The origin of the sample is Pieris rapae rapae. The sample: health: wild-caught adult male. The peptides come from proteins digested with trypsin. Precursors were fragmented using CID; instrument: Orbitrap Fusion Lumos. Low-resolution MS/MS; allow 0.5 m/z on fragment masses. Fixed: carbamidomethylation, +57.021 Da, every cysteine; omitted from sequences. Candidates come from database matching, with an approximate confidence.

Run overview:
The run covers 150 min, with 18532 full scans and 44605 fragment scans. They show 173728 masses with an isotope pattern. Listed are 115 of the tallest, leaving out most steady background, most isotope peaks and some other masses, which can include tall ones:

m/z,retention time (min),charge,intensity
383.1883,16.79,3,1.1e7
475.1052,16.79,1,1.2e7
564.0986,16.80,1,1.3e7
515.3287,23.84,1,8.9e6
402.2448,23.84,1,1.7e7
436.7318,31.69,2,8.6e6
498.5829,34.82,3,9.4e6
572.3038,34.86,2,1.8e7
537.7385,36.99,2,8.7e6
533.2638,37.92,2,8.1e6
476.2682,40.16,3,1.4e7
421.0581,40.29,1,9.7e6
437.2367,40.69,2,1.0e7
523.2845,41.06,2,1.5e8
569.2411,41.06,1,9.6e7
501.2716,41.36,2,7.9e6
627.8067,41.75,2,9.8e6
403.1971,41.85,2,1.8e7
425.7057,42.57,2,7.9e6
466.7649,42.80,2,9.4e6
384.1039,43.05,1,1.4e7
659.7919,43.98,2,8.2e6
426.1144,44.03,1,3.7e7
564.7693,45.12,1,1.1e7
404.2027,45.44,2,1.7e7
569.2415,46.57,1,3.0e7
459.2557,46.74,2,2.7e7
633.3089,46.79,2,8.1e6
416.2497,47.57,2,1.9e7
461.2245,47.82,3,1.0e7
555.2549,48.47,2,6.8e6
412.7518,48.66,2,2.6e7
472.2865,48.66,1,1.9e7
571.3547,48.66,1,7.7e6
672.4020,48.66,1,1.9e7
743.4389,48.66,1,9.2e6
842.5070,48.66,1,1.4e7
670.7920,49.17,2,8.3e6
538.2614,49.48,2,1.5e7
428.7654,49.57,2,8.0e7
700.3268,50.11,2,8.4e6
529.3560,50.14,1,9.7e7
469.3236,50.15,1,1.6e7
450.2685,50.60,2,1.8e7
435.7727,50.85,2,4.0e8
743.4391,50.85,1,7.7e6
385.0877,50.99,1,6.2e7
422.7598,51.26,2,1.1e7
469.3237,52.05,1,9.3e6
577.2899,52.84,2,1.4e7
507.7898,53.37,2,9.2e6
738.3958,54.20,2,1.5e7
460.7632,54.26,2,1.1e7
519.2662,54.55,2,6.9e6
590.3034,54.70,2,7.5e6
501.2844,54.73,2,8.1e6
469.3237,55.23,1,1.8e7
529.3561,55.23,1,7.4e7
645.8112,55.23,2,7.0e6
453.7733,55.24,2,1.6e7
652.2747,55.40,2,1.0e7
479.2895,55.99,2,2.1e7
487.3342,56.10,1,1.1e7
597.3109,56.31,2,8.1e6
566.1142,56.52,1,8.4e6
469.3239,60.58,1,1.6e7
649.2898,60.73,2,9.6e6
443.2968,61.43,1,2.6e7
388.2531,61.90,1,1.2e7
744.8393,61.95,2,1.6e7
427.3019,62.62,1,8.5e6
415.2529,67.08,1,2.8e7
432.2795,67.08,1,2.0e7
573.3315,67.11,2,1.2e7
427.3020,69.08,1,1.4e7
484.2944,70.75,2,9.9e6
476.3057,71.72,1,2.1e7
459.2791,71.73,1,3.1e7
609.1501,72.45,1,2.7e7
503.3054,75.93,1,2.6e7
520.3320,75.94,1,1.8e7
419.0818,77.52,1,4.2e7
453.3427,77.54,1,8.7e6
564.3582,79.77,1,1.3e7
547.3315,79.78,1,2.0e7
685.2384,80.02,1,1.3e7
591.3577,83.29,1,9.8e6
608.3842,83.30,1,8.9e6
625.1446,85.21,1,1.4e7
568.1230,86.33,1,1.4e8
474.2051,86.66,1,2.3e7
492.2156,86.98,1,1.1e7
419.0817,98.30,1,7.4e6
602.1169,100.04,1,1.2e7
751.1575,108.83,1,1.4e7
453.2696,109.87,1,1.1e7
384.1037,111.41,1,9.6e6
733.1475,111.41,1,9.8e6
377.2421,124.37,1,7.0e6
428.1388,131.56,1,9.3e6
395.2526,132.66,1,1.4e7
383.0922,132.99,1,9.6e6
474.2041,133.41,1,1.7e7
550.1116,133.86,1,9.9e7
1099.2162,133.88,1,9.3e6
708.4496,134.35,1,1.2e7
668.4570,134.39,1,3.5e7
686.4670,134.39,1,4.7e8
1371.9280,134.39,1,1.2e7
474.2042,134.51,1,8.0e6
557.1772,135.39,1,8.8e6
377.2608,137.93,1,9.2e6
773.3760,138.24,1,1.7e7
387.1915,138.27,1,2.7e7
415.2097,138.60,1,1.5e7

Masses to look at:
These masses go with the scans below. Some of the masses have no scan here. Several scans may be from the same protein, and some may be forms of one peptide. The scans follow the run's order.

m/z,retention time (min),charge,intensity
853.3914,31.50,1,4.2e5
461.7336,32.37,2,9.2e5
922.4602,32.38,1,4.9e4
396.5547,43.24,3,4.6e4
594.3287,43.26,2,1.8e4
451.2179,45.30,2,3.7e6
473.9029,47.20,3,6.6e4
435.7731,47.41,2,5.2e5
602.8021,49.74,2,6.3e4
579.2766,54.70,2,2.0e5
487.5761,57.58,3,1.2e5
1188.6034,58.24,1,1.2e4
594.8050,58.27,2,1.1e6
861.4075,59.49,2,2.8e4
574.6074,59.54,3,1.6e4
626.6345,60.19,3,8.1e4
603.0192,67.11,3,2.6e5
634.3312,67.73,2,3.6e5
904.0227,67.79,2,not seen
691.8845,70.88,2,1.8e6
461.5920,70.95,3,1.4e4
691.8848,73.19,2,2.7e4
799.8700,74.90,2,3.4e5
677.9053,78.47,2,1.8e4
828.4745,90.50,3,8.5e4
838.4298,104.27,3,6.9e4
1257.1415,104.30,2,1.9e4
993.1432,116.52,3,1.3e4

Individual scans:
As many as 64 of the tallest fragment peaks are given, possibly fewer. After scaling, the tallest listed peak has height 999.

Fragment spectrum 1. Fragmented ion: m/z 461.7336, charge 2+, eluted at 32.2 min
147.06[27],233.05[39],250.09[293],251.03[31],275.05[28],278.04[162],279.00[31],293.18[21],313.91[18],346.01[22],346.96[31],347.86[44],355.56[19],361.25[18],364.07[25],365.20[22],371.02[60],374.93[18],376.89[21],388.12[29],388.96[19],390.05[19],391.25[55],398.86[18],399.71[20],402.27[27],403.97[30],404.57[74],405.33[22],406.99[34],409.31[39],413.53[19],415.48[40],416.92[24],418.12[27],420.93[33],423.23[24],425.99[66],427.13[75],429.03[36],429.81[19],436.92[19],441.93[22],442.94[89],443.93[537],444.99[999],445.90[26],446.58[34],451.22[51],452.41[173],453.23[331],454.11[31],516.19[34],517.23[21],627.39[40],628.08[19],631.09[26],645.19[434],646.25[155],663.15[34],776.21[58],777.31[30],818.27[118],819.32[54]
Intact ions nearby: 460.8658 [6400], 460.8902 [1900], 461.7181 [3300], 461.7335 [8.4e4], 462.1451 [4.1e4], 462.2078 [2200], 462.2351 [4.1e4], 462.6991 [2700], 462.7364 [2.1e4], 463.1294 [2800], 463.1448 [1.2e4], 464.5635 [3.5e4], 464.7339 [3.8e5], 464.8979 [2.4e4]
Candidates:
1. NYEQLQK	fairly confident
Marked peaks: y5+ (645.19) | a2+ (250.09) | prec-H2O++ (452.41) | b2+ (278.04) | y5+ 13C (646.25) | b6+ (776.21) | b3+ (406.99) | y4+ (516.19) | b6+ 13C (777.31) | y3+ (388.12) | y2+ (275.05) | y1+ (147.06) | b5-NH3+ (631.09)

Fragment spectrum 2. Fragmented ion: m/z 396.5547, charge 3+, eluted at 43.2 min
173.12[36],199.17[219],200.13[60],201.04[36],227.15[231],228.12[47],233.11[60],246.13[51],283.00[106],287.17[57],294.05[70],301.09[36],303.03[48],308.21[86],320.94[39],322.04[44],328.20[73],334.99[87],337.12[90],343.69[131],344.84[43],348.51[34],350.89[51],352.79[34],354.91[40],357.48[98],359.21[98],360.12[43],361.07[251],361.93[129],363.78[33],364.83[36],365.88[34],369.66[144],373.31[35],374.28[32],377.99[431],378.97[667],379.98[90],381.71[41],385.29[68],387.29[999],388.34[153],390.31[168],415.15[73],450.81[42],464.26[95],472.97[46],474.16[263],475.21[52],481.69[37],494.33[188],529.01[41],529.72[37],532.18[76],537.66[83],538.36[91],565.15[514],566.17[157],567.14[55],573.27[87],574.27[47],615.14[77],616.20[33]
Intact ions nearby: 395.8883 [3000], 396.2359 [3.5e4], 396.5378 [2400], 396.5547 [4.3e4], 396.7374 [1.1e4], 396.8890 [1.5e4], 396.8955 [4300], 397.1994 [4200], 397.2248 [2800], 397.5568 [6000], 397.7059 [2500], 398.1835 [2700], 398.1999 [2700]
Candidates:
1. LKDEEVDIVK	fairly confident
Marked peaks: y4+ (474.16) | y3+ (359.21) | y5+ (573.27) | b5++ (308.21) | y9++ (537.66) | y4+ 13C (475.21) | y2+ (246.13)

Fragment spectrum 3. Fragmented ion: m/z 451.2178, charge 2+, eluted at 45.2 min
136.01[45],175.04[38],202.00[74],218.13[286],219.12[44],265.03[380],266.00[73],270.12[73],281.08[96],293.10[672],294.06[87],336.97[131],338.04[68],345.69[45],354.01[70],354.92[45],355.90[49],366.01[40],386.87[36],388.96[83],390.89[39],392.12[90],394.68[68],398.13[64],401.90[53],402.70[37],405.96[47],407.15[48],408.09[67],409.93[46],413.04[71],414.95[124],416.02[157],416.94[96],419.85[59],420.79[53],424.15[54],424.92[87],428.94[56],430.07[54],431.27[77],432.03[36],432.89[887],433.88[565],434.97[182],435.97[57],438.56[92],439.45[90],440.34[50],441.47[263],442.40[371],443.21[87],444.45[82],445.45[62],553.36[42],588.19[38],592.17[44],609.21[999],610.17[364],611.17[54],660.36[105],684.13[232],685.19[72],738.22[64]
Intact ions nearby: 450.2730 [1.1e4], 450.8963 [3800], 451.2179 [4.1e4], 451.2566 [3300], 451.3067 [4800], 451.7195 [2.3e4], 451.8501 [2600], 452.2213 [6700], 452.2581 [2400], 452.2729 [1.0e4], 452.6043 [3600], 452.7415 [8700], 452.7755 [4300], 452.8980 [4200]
Candidates: not identified

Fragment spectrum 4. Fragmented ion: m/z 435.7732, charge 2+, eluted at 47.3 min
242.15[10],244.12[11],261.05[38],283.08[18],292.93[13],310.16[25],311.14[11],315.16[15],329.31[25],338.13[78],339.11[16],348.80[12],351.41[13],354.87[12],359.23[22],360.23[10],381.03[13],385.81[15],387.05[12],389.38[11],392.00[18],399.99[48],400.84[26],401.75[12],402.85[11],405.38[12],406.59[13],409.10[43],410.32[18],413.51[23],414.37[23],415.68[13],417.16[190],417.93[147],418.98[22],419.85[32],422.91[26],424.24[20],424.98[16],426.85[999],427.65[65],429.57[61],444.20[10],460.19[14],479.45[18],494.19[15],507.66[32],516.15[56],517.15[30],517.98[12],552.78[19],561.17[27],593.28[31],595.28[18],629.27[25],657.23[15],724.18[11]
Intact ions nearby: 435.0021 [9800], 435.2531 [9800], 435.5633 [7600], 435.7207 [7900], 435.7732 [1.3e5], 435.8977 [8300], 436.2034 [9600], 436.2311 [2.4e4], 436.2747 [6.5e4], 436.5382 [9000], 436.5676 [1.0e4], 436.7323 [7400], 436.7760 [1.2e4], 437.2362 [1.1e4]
Candidates:
1. QLIVGVNK	leaning
Marked peaks: prec-H2O++ (426.85) | y4+ (417.16) | b3-NH3+ (338.13) | y5+ (516.15) | y2+ (261.05) | b6-NH3+ (593.28) | y6+ (629.27)

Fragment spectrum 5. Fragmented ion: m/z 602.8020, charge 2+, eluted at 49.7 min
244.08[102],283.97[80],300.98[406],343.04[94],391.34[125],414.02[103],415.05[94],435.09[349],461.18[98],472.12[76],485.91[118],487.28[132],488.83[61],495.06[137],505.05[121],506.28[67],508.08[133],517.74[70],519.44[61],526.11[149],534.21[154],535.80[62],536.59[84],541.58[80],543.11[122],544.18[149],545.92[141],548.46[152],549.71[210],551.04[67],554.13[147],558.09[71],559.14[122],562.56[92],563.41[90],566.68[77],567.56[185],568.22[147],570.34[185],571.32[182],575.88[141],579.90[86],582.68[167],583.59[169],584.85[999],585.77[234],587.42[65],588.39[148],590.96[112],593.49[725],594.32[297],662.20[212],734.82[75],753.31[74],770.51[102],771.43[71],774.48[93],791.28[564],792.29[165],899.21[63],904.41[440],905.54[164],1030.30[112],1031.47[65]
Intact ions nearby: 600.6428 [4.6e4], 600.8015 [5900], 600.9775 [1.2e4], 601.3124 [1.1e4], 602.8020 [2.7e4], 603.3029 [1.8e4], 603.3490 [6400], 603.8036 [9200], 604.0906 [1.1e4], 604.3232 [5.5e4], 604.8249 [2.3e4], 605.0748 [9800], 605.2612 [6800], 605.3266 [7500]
Candidates:
1. NGEIEQVM[+15.9949]IR	confident
Marked peaks: prec-H2O++ (593.49) | y6+ (791.28) | y7+ (904.41) | b3+ (300.98) | y3+ (435.09) | y5+ (662.20) | y6+ 13C (792.29) | y7+ 13C (905.54) | y4+ (534.21) | b5-NH3+ (526.11) | y9++ (545.92) | b5+ (543.11) | b9+ (1030.30) | b4+ (414.02) | b3-NH3+ (283.97) | b7-NH3+ (753.31) | b9+ 13C (1031.47) | b8-H2O+ (899.21)

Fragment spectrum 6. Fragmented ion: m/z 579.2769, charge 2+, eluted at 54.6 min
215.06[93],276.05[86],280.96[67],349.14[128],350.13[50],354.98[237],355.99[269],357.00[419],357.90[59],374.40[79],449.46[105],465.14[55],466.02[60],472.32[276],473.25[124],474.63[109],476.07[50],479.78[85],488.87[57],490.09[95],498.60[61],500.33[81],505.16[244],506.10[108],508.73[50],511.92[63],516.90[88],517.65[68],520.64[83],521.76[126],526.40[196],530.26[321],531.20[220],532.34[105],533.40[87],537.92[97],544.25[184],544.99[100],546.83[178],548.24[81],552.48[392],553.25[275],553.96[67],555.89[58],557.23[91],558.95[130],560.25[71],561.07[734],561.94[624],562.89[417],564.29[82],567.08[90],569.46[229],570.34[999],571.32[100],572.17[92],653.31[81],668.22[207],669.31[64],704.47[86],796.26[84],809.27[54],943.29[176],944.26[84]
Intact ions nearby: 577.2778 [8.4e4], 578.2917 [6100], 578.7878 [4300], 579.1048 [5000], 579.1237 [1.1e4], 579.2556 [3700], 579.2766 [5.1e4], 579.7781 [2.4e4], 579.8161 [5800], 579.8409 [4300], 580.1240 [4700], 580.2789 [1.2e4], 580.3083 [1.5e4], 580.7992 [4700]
Candidates:
1. VDFQYGVDSK	confident
Marked peaks: prec-H2O++ (570.34) | y8++ or b4-H2O+ (472.32) | y5+ (505.16) | y6+ (668.22) | y8+ (943.29) | y3+ (349.14) | y5+ 13C (506.10) | b4+ (490.09) | b2+ (215.06) | y8+ 13C (944.26) | y7+ (796.26) | b5+ (653.31) | y6+ 13C (669.31) | b7+ (809.27)

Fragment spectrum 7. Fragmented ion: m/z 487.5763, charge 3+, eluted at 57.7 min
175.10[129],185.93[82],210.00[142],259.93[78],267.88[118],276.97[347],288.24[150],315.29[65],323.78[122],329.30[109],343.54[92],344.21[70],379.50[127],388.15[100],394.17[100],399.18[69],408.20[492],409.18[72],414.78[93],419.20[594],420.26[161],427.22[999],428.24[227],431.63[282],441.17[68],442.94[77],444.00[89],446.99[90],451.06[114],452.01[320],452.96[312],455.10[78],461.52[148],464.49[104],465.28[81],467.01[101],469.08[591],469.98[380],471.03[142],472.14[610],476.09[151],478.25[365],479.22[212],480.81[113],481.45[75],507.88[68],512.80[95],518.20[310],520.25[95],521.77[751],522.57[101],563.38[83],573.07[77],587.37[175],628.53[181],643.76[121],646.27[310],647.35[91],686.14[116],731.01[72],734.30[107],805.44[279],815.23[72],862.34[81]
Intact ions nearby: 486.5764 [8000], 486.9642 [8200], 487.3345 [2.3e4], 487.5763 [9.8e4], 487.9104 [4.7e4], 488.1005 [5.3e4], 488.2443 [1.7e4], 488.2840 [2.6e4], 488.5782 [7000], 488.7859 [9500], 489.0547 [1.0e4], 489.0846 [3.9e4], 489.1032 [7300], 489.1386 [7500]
Candidates:
1. DRN[+0.9840]GEIEQVMIR	fairly confident
Marked peaks: b9++ (521.77) | b8++ (472.14) | y3+ (419.20) | b7++ (408.20) | y5+ (646.27) | y4+ (518.20) | b10++ (587.37) | y3+ 13C (420.26) | y2+ (288.24) | y1+ (175.10) | y5++ (323.78) | b11++ (643.76) | b6+ (686.14) | y6++ (388.15) | b9-H2O++ (512.80) | b6++ (343.54) | y5+ 13C (647.35) | b4+ (444.00) | y4++ (259.93) | b5+ (573.07) | b7+ (815.23) | b7-H2O++ (399.18)

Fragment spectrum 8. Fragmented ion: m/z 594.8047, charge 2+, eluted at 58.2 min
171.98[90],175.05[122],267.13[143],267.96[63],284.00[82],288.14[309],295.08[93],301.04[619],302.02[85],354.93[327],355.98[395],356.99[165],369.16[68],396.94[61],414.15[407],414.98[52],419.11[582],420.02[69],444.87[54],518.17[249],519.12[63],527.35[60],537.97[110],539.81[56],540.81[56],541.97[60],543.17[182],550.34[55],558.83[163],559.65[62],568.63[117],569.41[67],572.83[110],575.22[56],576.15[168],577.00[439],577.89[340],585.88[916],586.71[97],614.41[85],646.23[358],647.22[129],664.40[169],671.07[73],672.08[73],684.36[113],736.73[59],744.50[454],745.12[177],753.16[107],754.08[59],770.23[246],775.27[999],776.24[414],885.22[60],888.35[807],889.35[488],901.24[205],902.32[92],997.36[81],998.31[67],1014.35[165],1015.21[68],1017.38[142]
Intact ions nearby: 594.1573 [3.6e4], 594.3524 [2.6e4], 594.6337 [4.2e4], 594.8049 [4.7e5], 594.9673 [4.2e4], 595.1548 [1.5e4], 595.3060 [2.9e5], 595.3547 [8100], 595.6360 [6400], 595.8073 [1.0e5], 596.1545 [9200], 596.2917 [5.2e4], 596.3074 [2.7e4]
Relative to scan 5, the neutral mass is about 15.99 Da lighter. The peaks in common include scan 5's b3+, b4+ and b5+. Moved by the same mass: that scan's b9+ to 1014.35, y3+ to 419.11, y4+ to 518.17, y5+ to 646.23, y6+ to 775.27.
Candidates:
1. NGEIEQVMIR	confident
Marked peaks: y6+ (775.27) | prec-H2O++ (585.88) | y7+ (888.35) | b3+ (301.04) | y3+ (419.11) | y7+ 13C (889.35) | y6+ 13C (776.24) | b4+ (414.15) | y5+ (646.23) | y2+ (288.14) | y4+ (518.17) | b7+ (770.23) | b8+ (901.24) | b5+ (543.17) | b9+ (1014.35) | y8+ (1017.38) | y5+ 13C (647.22) | y1+ (175.05) | b7-NH3+ (753.16) | b8+ 13C (902.32) | b2+ (171.98) | b3-NH3+ (284.00) | b9-NH3+ (997.36) | b6+ (671.07) | y3+ 13C (420.02) | b9+ 13C (1015.21) | y4+ 13C (519.12) | b4-NH3+ (396.94) | b7-NH3+ 13C (754.08) | y7++ (444.87) | b4+ 13C (414.98)

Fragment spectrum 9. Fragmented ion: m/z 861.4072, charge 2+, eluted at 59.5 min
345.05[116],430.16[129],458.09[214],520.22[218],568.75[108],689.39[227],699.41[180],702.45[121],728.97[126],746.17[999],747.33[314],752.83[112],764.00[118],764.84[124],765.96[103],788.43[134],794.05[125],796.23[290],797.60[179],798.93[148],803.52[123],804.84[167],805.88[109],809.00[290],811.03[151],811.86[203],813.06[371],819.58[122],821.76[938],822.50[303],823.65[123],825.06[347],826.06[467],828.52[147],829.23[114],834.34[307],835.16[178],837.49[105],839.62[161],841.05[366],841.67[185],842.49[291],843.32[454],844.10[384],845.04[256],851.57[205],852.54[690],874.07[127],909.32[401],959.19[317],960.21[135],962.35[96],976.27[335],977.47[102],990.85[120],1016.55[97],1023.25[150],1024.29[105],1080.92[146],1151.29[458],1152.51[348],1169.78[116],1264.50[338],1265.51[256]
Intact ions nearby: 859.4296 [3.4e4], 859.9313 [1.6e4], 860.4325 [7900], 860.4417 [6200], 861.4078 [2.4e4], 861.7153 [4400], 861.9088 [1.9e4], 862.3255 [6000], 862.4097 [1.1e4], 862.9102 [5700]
Candidates:
1. LCAIIQNYPEGCQR	confident
Marked peaks: y6+ (746.17) | prec-H2O++ (852.54) | y9+ (1151.29) | y7+ (909.32) | b7+ (813.06) | y10+ (1264.50) | b8+ (976.27) | y6+ 13C (747.33) | b7-NH3+ (796.23) | y10+ 13C (1265.51) | y11++ (689.39) | y4+ (520.22) | b4+ (458.09) | b6+ (699.41) | y13++ (804.84) | y8+ (1023.25) | a4+ (430.16) | b3+ (345.05) | y8+ 13C (1024.29) | b8+ 13C (977.47)

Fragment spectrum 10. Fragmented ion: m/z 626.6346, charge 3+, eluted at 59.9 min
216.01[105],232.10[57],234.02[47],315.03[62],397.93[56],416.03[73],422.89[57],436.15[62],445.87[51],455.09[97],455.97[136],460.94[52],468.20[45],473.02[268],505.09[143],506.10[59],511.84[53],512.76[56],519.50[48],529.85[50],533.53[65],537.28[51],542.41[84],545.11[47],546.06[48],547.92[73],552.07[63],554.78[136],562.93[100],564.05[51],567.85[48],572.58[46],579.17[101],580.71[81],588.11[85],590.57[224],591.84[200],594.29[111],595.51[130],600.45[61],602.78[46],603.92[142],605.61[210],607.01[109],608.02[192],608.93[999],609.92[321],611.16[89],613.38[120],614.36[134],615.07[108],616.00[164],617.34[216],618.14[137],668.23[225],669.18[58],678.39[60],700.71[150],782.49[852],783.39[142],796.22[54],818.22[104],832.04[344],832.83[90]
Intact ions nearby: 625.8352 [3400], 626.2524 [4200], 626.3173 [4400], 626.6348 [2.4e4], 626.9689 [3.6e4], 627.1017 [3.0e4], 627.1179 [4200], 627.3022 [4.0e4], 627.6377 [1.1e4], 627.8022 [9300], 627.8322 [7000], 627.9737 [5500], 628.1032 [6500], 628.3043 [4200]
Candidates:
1. TNVYDKVDFQYGVDSK	confident
Marked peaks: y13++ (782.49) | y14++ (832.04) | y6+ (668.23) | y12++ (700.71) | y5+ (505.09) | b2+ (216.01) | y10++ (579.17) | b3+ (315.03) | y5+ 13C (506.10) | y6+ 13C (669.18) | y9++ (529.85) | y2+ (234.02) | b8++ (468.20)

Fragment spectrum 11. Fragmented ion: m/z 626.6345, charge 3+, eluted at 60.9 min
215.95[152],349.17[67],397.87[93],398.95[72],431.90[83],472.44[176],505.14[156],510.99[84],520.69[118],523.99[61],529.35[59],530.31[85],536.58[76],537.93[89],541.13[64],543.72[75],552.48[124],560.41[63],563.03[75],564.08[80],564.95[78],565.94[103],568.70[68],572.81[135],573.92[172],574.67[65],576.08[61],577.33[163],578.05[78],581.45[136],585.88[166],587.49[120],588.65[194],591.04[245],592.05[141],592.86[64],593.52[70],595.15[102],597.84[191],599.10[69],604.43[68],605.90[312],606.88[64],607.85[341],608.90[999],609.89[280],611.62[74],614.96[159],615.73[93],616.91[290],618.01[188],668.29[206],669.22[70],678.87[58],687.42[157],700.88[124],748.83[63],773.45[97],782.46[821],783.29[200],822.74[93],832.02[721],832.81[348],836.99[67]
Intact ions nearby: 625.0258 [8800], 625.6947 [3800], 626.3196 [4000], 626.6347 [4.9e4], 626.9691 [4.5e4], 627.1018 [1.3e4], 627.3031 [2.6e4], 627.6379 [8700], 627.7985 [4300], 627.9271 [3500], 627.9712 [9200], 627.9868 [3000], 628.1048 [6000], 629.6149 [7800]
Same precursor as scan 10. The peaks in common include scan 10's y5+, y6+, y12++, y13++ and y14++.
Candidates:
1. TNVYDKVDFQYGVDSK	confident
Marked peaks: y13++ (782.46) | y14++ (832.02) | b10++ (605.90) | y6+ (668.29) | y8++ (472.44) | b11++ (687.42) | y5+ (505.14) | b2+ or y2-H2O+ (215.95) | y12++ (700.88) | b14++ or y14-H2O++ (822.74) | y6+ 13C (669.22) | y3+ (349.17) | b5-NH3+ (576.08)

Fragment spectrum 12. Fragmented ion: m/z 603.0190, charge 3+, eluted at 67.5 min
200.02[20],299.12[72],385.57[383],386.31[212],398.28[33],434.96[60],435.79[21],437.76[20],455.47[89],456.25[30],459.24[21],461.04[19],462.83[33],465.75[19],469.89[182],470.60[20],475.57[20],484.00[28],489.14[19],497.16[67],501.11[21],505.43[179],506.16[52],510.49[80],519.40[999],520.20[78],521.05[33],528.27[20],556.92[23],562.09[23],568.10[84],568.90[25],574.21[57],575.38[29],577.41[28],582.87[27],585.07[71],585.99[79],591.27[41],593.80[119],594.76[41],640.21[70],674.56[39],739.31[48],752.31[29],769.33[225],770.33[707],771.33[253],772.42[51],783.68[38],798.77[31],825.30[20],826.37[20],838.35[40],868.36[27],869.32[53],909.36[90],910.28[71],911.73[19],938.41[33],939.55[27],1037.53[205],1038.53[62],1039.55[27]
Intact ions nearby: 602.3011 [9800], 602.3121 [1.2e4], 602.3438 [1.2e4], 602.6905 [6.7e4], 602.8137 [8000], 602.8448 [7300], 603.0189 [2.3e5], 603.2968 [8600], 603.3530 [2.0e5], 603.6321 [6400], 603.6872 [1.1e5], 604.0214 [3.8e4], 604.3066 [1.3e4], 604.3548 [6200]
Candidates:
1. VAKPTLSQIVPVN[+0.9840]GNLR	fairly confident
Marked peaks: b10++ (519.40) | y7+ (770.33) | y7++ (385.57) | y7+ 13C (771.33) | b10+ (1037.53) | b9++ (469.89) | b11++ (568.10) | b10-H2O++ (510.49) | b3+ (299.12) | b5+ (497.16) | b10+ 13C (1038.53) | y5+ (574.21) | y8+ (869.32) | b9+ (938.41) | y7-H2O+ (752.31) | y5+ 13C (575.38) | y4+ (459.24) | b8+ (825.30)

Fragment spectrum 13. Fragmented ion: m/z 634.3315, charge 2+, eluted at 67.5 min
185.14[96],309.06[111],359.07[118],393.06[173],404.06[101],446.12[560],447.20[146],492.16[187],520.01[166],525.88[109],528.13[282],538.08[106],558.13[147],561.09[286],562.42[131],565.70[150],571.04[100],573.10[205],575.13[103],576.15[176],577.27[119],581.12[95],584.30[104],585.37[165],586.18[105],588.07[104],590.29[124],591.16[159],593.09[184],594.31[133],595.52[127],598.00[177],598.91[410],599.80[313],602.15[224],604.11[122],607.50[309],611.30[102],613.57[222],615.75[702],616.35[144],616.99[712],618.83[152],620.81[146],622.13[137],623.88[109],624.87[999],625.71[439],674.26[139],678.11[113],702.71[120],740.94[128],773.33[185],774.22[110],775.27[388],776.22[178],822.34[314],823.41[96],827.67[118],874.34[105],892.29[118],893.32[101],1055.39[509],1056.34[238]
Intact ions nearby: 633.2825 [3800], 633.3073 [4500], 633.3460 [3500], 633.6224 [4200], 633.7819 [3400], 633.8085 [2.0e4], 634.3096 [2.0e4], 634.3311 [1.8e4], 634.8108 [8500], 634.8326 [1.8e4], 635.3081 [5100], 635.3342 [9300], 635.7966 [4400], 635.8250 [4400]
Candidates:
1. IVYAEVFSPDK	confident
Marked peaks: prec-H2O++ (624.87) | y4+ (446.12) | y9+ (1055.39) | b7+ (822.34) | y9++ (528.13) | y9+ 13C (1056.34) | y5+ (593.09) | b5+ or y5-NH3+ (576.15) | b5-H2O+ (558.13) | b4+ (447.20) | y6-H2O+ (674.26) | y8+ (892.29) | y3+ (359.07) | y8-H2O+ (874.34) | b7+ 13C (823.41) | a2+ (185.14)

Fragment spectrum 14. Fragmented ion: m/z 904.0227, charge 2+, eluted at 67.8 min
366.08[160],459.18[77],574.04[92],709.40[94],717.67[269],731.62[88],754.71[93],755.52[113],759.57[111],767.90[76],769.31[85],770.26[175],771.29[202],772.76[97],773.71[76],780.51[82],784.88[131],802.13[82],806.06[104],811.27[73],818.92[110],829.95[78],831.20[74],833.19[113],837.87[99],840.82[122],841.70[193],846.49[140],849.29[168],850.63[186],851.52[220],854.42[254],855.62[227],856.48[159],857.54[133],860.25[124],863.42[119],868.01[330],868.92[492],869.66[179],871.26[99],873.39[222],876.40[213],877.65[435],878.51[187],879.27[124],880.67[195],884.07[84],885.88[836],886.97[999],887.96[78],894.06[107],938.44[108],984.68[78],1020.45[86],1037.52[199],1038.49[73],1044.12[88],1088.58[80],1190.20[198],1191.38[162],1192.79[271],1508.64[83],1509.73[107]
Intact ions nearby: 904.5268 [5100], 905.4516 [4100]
Same neutral mass as scan 12, in a different charge state and at about the same time. The peaks in common include that scan's b9+, b10+, y4+, y5+ and y7+.
Candidates:
1. VAKPTLSQIVPVN[+0.9840]GNLR	leaning
Marked peaks: y16++ (854.42) | b10+ (1037.52) | y7+ (770.26) | y15++ (818.92) | b9+ (938.44) | y5+ (574.04) | b10-NH3+ (1020.45) | y14+ (1508.64) | y4+ (459.18) | b10+ 13C (1038.49)

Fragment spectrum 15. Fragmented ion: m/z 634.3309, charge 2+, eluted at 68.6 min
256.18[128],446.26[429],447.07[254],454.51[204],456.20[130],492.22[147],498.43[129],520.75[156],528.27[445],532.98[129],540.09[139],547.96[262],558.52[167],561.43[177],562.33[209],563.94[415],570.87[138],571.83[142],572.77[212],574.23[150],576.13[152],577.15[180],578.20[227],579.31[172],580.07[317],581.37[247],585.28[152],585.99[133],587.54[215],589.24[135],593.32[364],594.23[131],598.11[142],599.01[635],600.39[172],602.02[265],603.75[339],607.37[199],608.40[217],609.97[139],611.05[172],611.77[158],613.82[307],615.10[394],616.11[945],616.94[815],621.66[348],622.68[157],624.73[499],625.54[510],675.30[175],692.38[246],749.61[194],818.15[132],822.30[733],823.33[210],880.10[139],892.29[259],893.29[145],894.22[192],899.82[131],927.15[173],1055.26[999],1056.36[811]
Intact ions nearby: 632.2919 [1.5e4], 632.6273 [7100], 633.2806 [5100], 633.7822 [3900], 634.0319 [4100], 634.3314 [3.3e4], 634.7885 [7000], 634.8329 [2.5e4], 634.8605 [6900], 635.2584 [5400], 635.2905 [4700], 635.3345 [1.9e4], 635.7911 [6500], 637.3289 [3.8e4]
The same precursor as scan 13. Shared peaks include that scan's b7+, y4+, y5+, y8+, y9+ and y9++.
Candidates:
1. IVYAEVFSPDK	confident
Marked peaks: y9+ (1055.26) | y9+ 13C (1056.36) | b7+ (822.30) | prec-H2O++ (625.54) | y9++ (528.27) | y4+ (446.26) | y5+ (593.32) | y8+ (892.29) | y6+ (692.38) | b7+ 13C (823.33) | b6+ (675.30) | b5+ (576.13) | y8+ 13C (893.29) | y5+ 13C (594.23)

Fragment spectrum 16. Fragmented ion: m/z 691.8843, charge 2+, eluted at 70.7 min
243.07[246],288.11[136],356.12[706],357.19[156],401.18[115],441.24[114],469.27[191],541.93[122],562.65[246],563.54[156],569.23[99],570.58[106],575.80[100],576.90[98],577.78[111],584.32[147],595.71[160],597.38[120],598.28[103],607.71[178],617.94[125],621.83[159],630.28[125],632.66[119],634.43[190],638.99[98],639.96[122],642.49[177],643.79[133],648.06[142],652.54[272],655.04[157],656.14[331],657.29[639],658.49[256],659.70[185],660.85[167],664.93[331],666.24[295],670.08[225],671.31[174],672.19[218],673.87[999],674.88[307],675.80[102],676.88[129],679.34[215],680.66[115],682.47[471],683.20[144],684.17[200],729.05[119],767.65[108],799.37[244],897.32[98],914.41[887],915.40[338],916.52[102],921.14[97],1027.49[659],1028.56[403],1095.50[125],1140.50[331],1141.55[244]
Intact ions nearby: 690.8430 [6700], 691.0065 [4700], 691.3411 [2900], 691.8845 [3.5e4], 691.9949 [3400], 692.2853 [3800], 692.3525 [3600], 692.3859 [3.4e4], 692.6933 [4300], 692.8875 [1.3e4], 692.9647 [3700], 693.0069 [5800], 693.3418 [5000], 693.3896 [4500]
Candidates:
1. NQLIDDSPVIIR	confident
Marked peaks: y8+ (914.41) | b3+ (356.12) | y9+ (1027.49) | prec-H2O++ (682.47) | y9+ 13C (1028.56) | y8+ 13C (915.40) | y10+ (1140.50) | b2+ (243.07) | y7+ (799.37) | y10+ 13C (1141.55) | b4+ (469.27) | b3+ 13C (357.19) | b5+ (584.32) | y2+ (288.11) | b10+ (1095.50) | y5+ (597.38) | y3+ (401.18) | a4+ (441.24)

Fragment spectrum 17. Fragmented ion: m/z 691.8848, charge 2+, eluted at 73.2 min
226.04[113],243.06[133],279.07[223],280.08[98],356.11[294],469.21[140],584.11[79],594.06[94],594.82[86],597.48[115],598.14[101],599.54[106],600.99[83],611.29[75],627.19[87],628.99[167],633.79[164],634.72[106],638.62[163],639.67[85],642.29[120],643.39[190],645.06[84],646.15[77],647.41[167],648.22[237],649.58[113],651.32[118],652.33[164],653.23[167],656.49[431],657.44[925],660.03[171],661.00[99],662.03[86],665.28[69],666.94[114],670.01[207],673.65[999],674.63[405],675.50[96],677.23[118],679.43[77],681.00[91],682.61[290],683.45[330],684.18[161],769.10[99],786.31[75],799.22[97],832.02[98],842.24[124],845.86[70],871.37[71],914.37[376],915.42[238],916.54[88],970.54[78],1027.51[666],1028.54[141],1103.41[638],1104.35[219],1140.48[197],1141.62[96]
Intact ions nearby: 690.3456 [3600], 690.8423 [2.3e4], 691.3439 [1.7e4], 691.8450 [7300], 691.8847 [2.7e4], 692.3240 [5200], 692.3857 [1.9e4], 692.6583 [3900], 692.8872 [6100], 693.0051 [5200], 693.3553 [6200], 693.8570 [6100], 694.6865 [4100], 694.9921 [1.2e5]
Same precursor as scan 16, but 2 min later. Shared peaks include scan 16's b2+, b3+, b4+, b5+, y7+, y8+, y9+ and y10+.
Candidates:
1. NQLIDDSPVIIR	confident
Marked peaks: y9+ (1027.51) | y8+ (914.37) | b3+ (356.11) | y8+ 13C (915.42) | y10+ (1140.48) | y9+ 13C (1028.54) | b4+ (469.21) | b2+ (243.06) | b2-NH3+ (226.04) | y7+ (799.22) | y10+ 13C (1141.62) | b5+ (584.11) | b7+ (786.31)

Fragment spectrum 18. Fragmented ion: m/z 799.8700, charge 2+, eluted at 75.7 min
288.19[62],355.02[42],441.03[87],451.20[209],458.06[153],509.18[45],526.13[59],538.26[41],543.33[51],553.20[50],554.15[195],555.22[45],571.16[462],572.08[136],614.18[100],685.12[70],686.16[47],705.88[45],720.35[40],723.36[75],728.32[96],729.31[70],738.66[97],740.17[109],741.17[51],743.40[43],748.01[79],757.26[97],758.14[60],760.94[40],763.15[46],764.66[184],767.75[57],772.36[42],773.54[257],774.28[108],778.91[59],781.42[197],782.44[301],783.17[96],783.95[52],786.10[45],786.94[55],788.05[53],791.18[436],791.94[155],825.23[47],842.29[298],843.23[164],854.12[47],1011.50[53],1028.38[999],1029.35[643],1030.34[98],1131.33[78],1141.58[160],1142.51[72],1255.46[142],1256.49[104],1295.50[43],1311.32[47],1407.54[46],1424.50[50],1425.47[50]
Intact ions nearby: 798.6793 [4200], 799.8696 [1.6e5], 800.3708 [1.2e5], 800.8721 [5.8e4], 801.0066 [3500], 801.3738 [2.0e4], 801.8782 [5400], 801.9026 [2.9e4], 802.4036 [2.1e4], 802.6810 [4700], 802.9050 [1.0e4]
Candidates:
1. NDNNIWNNYYLR	confident
Marked peaks: y7+ (1028.38) | y7+ 13C (1029.35) | b5+ (571.16) | prec-H2O++ (791.18) | y6+ (842.29) | y3+ (451.20) | b5-NH3+ (554.15) | y6+ 13C (843.23) | y8+ (1141.58) | b4+ (458.06) | y9+ (1255.46) | b5+ 13C (572.08) | b6-NH3+ (740.17) | y9+ 13C (1256.49) | y4+ (614.18) | b6+ (757.26) | y5+ (728.32) | b4-NH3+ (441.03) | b9-NH3+ (1131.33) | y8+ 13C (1142.51) | y2+ (288.19) | b6+ 13C (758.14) | b6-NH3+ 13C (741.17) | b5-H2O+ (553.20) | b11+ (1424.50) | b11+ 13C (1425.47) | y6-NH3+ (825.23) | b10+ (1311.32) | b11-NH3+ (1407.54) | b5-NH3+ 13C (555.22)

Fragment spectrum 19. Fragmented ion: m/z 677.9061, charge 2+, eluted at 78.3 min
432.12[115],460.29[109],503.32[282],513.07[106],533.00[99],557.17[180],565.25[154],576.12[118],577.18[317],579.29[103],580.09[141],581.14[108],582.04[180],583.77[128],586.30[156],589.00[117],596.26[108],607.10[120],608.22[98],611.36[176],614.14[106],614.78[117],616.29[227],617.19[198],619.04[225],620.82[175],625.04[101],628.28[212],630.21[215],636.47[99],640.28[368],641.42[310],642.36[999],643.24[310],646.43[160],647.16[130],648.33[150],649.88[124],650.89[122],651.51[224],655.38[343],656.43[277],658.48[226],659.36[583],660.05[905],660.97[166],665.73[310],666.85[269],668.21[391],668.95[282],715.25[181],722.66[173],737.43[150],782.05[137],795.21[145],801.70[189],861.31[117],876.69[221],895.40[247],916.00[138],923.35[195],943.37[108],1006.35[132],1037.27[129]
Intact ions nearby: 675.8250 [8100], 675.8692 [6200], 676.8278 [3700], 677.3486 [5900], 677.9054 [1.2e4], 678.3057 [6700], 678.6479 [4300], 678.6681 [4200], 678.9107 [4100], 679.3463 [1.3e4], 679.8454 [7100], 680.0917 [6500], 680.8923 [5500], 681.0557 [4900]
Candidates:
1. LALNEVVIASAVR	fairly confident
Marked peaks: b6+ (640.28) | y5+ (503.32) | prec-H2O++ (668.95) | y6+ (616.29) | b9+ (923.35) | y7+ (715.25) | y4+ (432.12) | y9+ (943.37)

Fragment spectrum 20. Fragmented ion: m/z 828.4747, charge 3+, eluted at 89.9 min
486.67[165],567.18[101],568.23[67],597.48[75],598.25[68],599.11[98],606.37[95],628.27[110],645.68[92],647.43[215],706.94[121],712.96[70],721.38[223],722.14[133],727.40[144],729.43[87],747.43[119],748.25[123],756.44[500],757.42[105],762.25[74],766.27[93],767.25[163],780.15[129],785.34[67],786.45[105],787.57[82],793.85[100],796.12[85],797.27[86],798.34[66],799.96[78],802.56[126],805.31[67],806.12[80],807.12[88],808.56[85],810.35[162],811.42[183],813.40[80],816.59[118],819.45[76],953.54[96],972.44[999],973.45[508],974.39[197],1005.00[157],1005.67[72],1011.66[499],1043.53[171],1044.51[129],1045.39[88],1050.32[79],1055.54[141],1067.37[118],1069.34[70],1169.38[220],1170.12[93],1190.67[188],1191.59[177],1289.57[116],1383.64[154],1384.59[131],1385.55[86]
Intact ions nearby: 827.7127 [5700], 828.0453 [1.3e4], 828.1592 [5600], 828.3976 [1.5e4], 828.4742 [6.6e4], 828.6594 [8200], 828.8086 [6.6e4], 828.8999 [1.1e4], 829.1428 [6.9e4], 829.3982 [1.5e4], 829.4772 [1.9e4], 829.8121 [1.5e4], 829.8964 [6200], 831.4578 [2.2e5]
Candidates:
1. VETGVLKPGTIVVFAPANITTEVK	fairly confident
Marked peaks: y9+ (972.44) | y9+ 13C (973.45) | b15++ (756.44) | b14++ (721.38) | b23++ (1169.38) | b13++ (647.43) | y11+ (1190.67) | y11+ 13C (1191.59) | y10+ (1043.53) | b20++ (1005.00) | b7+ (727.40) | b21++ (1055.54) | y10+ 13C (1044.51) | y12+ (1289.57) | y7-H2O+ (786.45) | y12++ (645.68) | b16++ (805.31)

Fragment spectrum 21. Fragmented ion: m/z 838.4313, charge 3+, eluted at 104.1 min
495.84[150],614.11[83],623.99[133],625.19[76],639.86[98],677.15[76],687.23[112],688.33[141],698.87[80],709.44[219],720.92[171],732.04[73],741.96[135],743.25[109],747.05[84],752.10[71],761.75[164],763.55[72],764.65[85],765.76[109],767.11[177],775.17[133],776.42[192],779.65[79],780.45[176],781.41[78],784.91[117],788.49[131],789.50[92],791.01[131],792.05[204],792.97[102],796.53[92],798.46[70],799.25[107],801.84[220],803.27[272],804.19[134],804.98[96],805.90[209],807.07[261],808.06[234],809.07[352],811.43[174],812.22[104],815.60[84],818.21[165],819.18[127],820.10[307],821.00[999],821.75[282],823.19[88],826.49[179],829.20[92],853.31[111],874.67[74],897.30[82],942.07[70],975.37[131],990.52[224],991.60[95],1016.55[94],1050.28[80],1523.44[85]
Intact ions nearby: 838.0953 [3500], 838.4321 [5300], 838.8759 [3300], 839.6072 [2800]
Candidates:
1. VVGFADGECDPIDFPIAPAIAIPK via the M+1 peak	fairly confident
Marked peaks: y10+ (990.52) | y7+ (709.44) | y8+ (780.45) | b14++ (761.75) | y10++ (495.84) | b13++ (688.33) | b8+ (775.17) | y10+ 13C (991.60) | b10+ (1050.28) | y8+ 13C (781.41) | y14++ (732.04) | y8-NH3+ (763.55) | b18-H2O++ (942.07)

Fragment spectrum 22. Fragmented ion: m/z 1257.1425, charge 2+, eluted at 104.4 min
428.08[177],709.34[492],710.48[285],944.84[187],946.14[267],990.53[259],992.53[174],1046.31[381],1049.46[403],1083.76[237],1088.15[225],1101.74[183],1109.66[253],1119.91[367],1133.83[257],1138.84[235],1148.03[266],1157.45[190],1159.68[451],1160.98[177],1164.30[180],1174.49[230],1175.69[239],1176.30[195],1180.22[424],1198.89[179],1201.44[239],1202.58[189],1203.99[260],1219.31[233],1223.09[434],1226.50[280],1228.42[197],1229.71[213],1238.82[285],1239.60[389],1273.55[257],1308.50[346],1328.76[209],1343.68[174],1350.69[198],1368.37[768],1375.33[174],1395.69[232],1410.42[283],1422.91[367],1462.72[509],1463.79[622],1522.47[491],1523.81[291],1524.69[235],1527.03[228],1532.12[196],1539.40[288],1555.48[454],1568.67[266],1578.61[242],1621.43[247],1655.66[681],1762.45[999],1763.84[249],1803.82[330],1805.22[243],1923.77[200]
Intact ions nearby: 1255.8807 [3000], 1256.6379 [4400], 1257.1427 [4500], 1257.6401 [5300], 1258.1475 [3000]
Candidates:
1. VVGFADGECDPIDFPIAPAIAIPK via the M+1 peak	leaning
Marked peaks: y14+ (1462.72) | y7+ (709.34) | b14+ (1522.47) | b17+ (1803.82) | y7+ 13C (710.48) | y10+ (990.53) | y18+ (1923.77) | y22++ (1157.45) | y4+ (428.08) | b13+ (1375.33)

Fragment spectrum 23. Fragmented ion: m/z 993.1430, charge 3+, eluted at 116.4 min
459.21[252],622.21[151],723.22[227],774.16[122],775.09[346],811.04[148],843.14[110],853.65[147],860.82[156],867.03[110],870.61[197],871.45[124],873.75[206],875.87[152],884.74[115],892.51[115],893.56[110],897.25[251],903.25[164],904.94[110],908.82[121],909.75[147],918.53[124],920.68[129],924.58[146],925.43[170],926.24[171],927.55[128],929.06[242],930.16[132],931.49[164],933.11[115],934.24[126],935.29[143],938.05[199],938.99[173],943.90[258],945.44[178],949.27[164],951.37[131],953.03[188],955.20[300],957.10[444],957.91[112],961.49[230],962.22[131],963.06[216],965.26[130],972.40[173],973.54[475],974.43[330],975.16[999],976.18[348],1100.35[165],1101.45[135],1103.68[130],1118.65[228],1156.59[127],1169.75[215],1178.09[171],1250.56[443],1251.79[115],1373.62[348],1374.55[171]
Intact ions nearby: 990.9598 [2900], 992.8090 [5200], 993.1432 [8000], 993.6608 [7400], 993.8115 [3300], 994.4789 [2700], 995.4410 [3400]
Candidates:
1. M[+15.9949]NSTLFSFVLFGEGWSEGTDITSPPNK	tentative
Marked peaks: b17++ (975.16) | y9+ (972.40) | b10+ (1156.59) | b14++ (774.16) | b15++ (867.03)

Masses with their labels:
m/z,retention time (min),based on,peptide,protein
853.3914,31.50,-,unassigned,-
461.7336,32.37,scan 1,NYEQLQK,Uncharacterized protein (A0A821VES5)
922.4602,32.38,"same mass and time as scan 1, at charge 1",NYEQLQK,Uncharacterized protein (A0A821VES5)
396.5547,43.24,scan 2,LKDEEVDIVK,Protein disulfide-isomerase (A0A9P0SVP0)
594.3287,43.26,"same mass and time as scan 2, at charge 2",LKDEEVDIVK,Protein disulfide-isomerase (A0A9P0SVP0)
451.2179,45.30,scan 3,unassigned,-
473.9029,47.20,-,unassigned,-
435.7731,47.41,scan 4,QLIVGVNK (uncertain),"Elongation factor 1-alpha (A0A9P0X1D2), if the peptide is right"
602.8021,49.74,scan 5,NGEIEQVM[+15.9949]IR,Uncharacterized protein (A0A220K8I0)
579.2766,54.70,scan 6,VDFQYGVDSK,Uncharacterized protein (A0A220K8I0)
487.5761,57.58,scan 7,DRN[+0.9840]GEIEQVMIR,Uncharacterized protein (A0A220K8I0)
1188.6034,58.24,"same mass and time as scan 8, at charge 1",NGEIEQVMIR,Uncharacterized protein (A0A220K8I0)
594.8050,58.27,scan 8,NGEIEQVMIR,Uncharacterized protein (A0A220K8I0)
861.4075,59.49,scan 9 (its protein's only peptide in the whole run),LCAIIQNYPEGCQR,"NADH dehydrogenase [ubiquinone] flavoprotein 2, mitochondrial (A0A9P0TMC1) (rests on one peptide)"
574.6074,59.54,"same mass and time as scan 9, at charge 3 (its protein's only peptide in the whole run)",LCAIIQNYPEGCQR,"NADH dehydrogenase [ubiquinone] flavoprotein 2, mitochondrial (A0A9P0TMC1) (rests on one peptide)"
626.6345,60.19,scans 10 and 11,TNVYDKVDFQYGVDSK,Uncharacterized protein (A0A220K8I0)
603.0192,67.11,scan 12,VAKPTLSQIVPVN[+0.9840]GNLR,Uncharacterized protein (A0A220K8I0)
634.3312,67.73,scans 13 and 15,IVYAEVFSPDK,Uncharacterized protein (A0A821VES5)
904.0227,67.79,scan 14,VAKPTLSQIVPVN[+0.9840]GNLR (uncertain),"Uncharacterized protein (A0A220K8I0), if the peptide is right"
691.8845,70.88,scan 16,NQLIDDSPVIIR,Uncharacterized protein (A0A220K8I0)
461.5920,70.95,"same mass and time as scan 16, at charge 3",NQLIDDSPVIIR,Uncharacterized protein (A0A220K8I0)
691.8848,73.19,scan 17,NQLIDDSPVIIR,Uncharacterized protein (A0A220K8I0)
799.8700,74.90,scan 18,NDNNIWNNYYLR,Uncharacterized protein (A0A220K8I0)
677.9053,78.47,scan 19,LALNEVVIASAVR,acetyl-CoA C-acetyltransferase (A0A9P0TSD6)
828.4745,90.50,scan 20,VETGVLKPGTIVVFAPANITTEVK,Elongation factor 1-alpha (A0A9P0X1D2)
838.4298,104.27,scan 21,VVGFADGECDPIDFPIAPAIAIPK via the M+1 peak,a variant or close relative of acetyl-CoA C-acetyltransferase (A0A9P0TSD6)
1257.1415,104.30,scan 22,VVGFADGECDPIDFPIAPAIAIPK via the M+1 peak (uncertain),"a variant or close relative of acetyl-CoA C-acetyltransferase (A0A9P0TSD6), if the peptide is right"
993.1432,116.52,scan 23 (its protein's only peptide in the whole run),M[+15.9949]NSTLFSFVLFGEGWSEGTDITSPPNK (uncertain),"Saccharopine dehydrogenase NADP binding domain-containing protein (A0A9P0X3Y8), if the peptide is right (rests on one peptide)"

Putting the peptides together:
- Scans 1, 13 and 15: 2 peptides of Uncharacterized protein (PMACD_LOCUS11706, A0A821VES5, Pieris macdunnoughi). These scans cover residues 58-64 and 226-236 of its 492 residues.
- Scans 5, 6, 7, 8, 10, 11, 12, 16, 17 and 18: 7 peptides of Uncharacterized protein (A0A220K8I0, Pieris rapae). These scans cover residues 27-54, 97-108, 122-133 and 143-159 of its 212 residues. Scan 14 may belong here too.
- Scans 19 and 21: 2 peptides of acetyl-CoA C-acetyltransferase (PIBRA_LOCUS10225, A0A9P0TSD6, Pieris brassicae) or of its close relatives. Scan 22 may belong here too.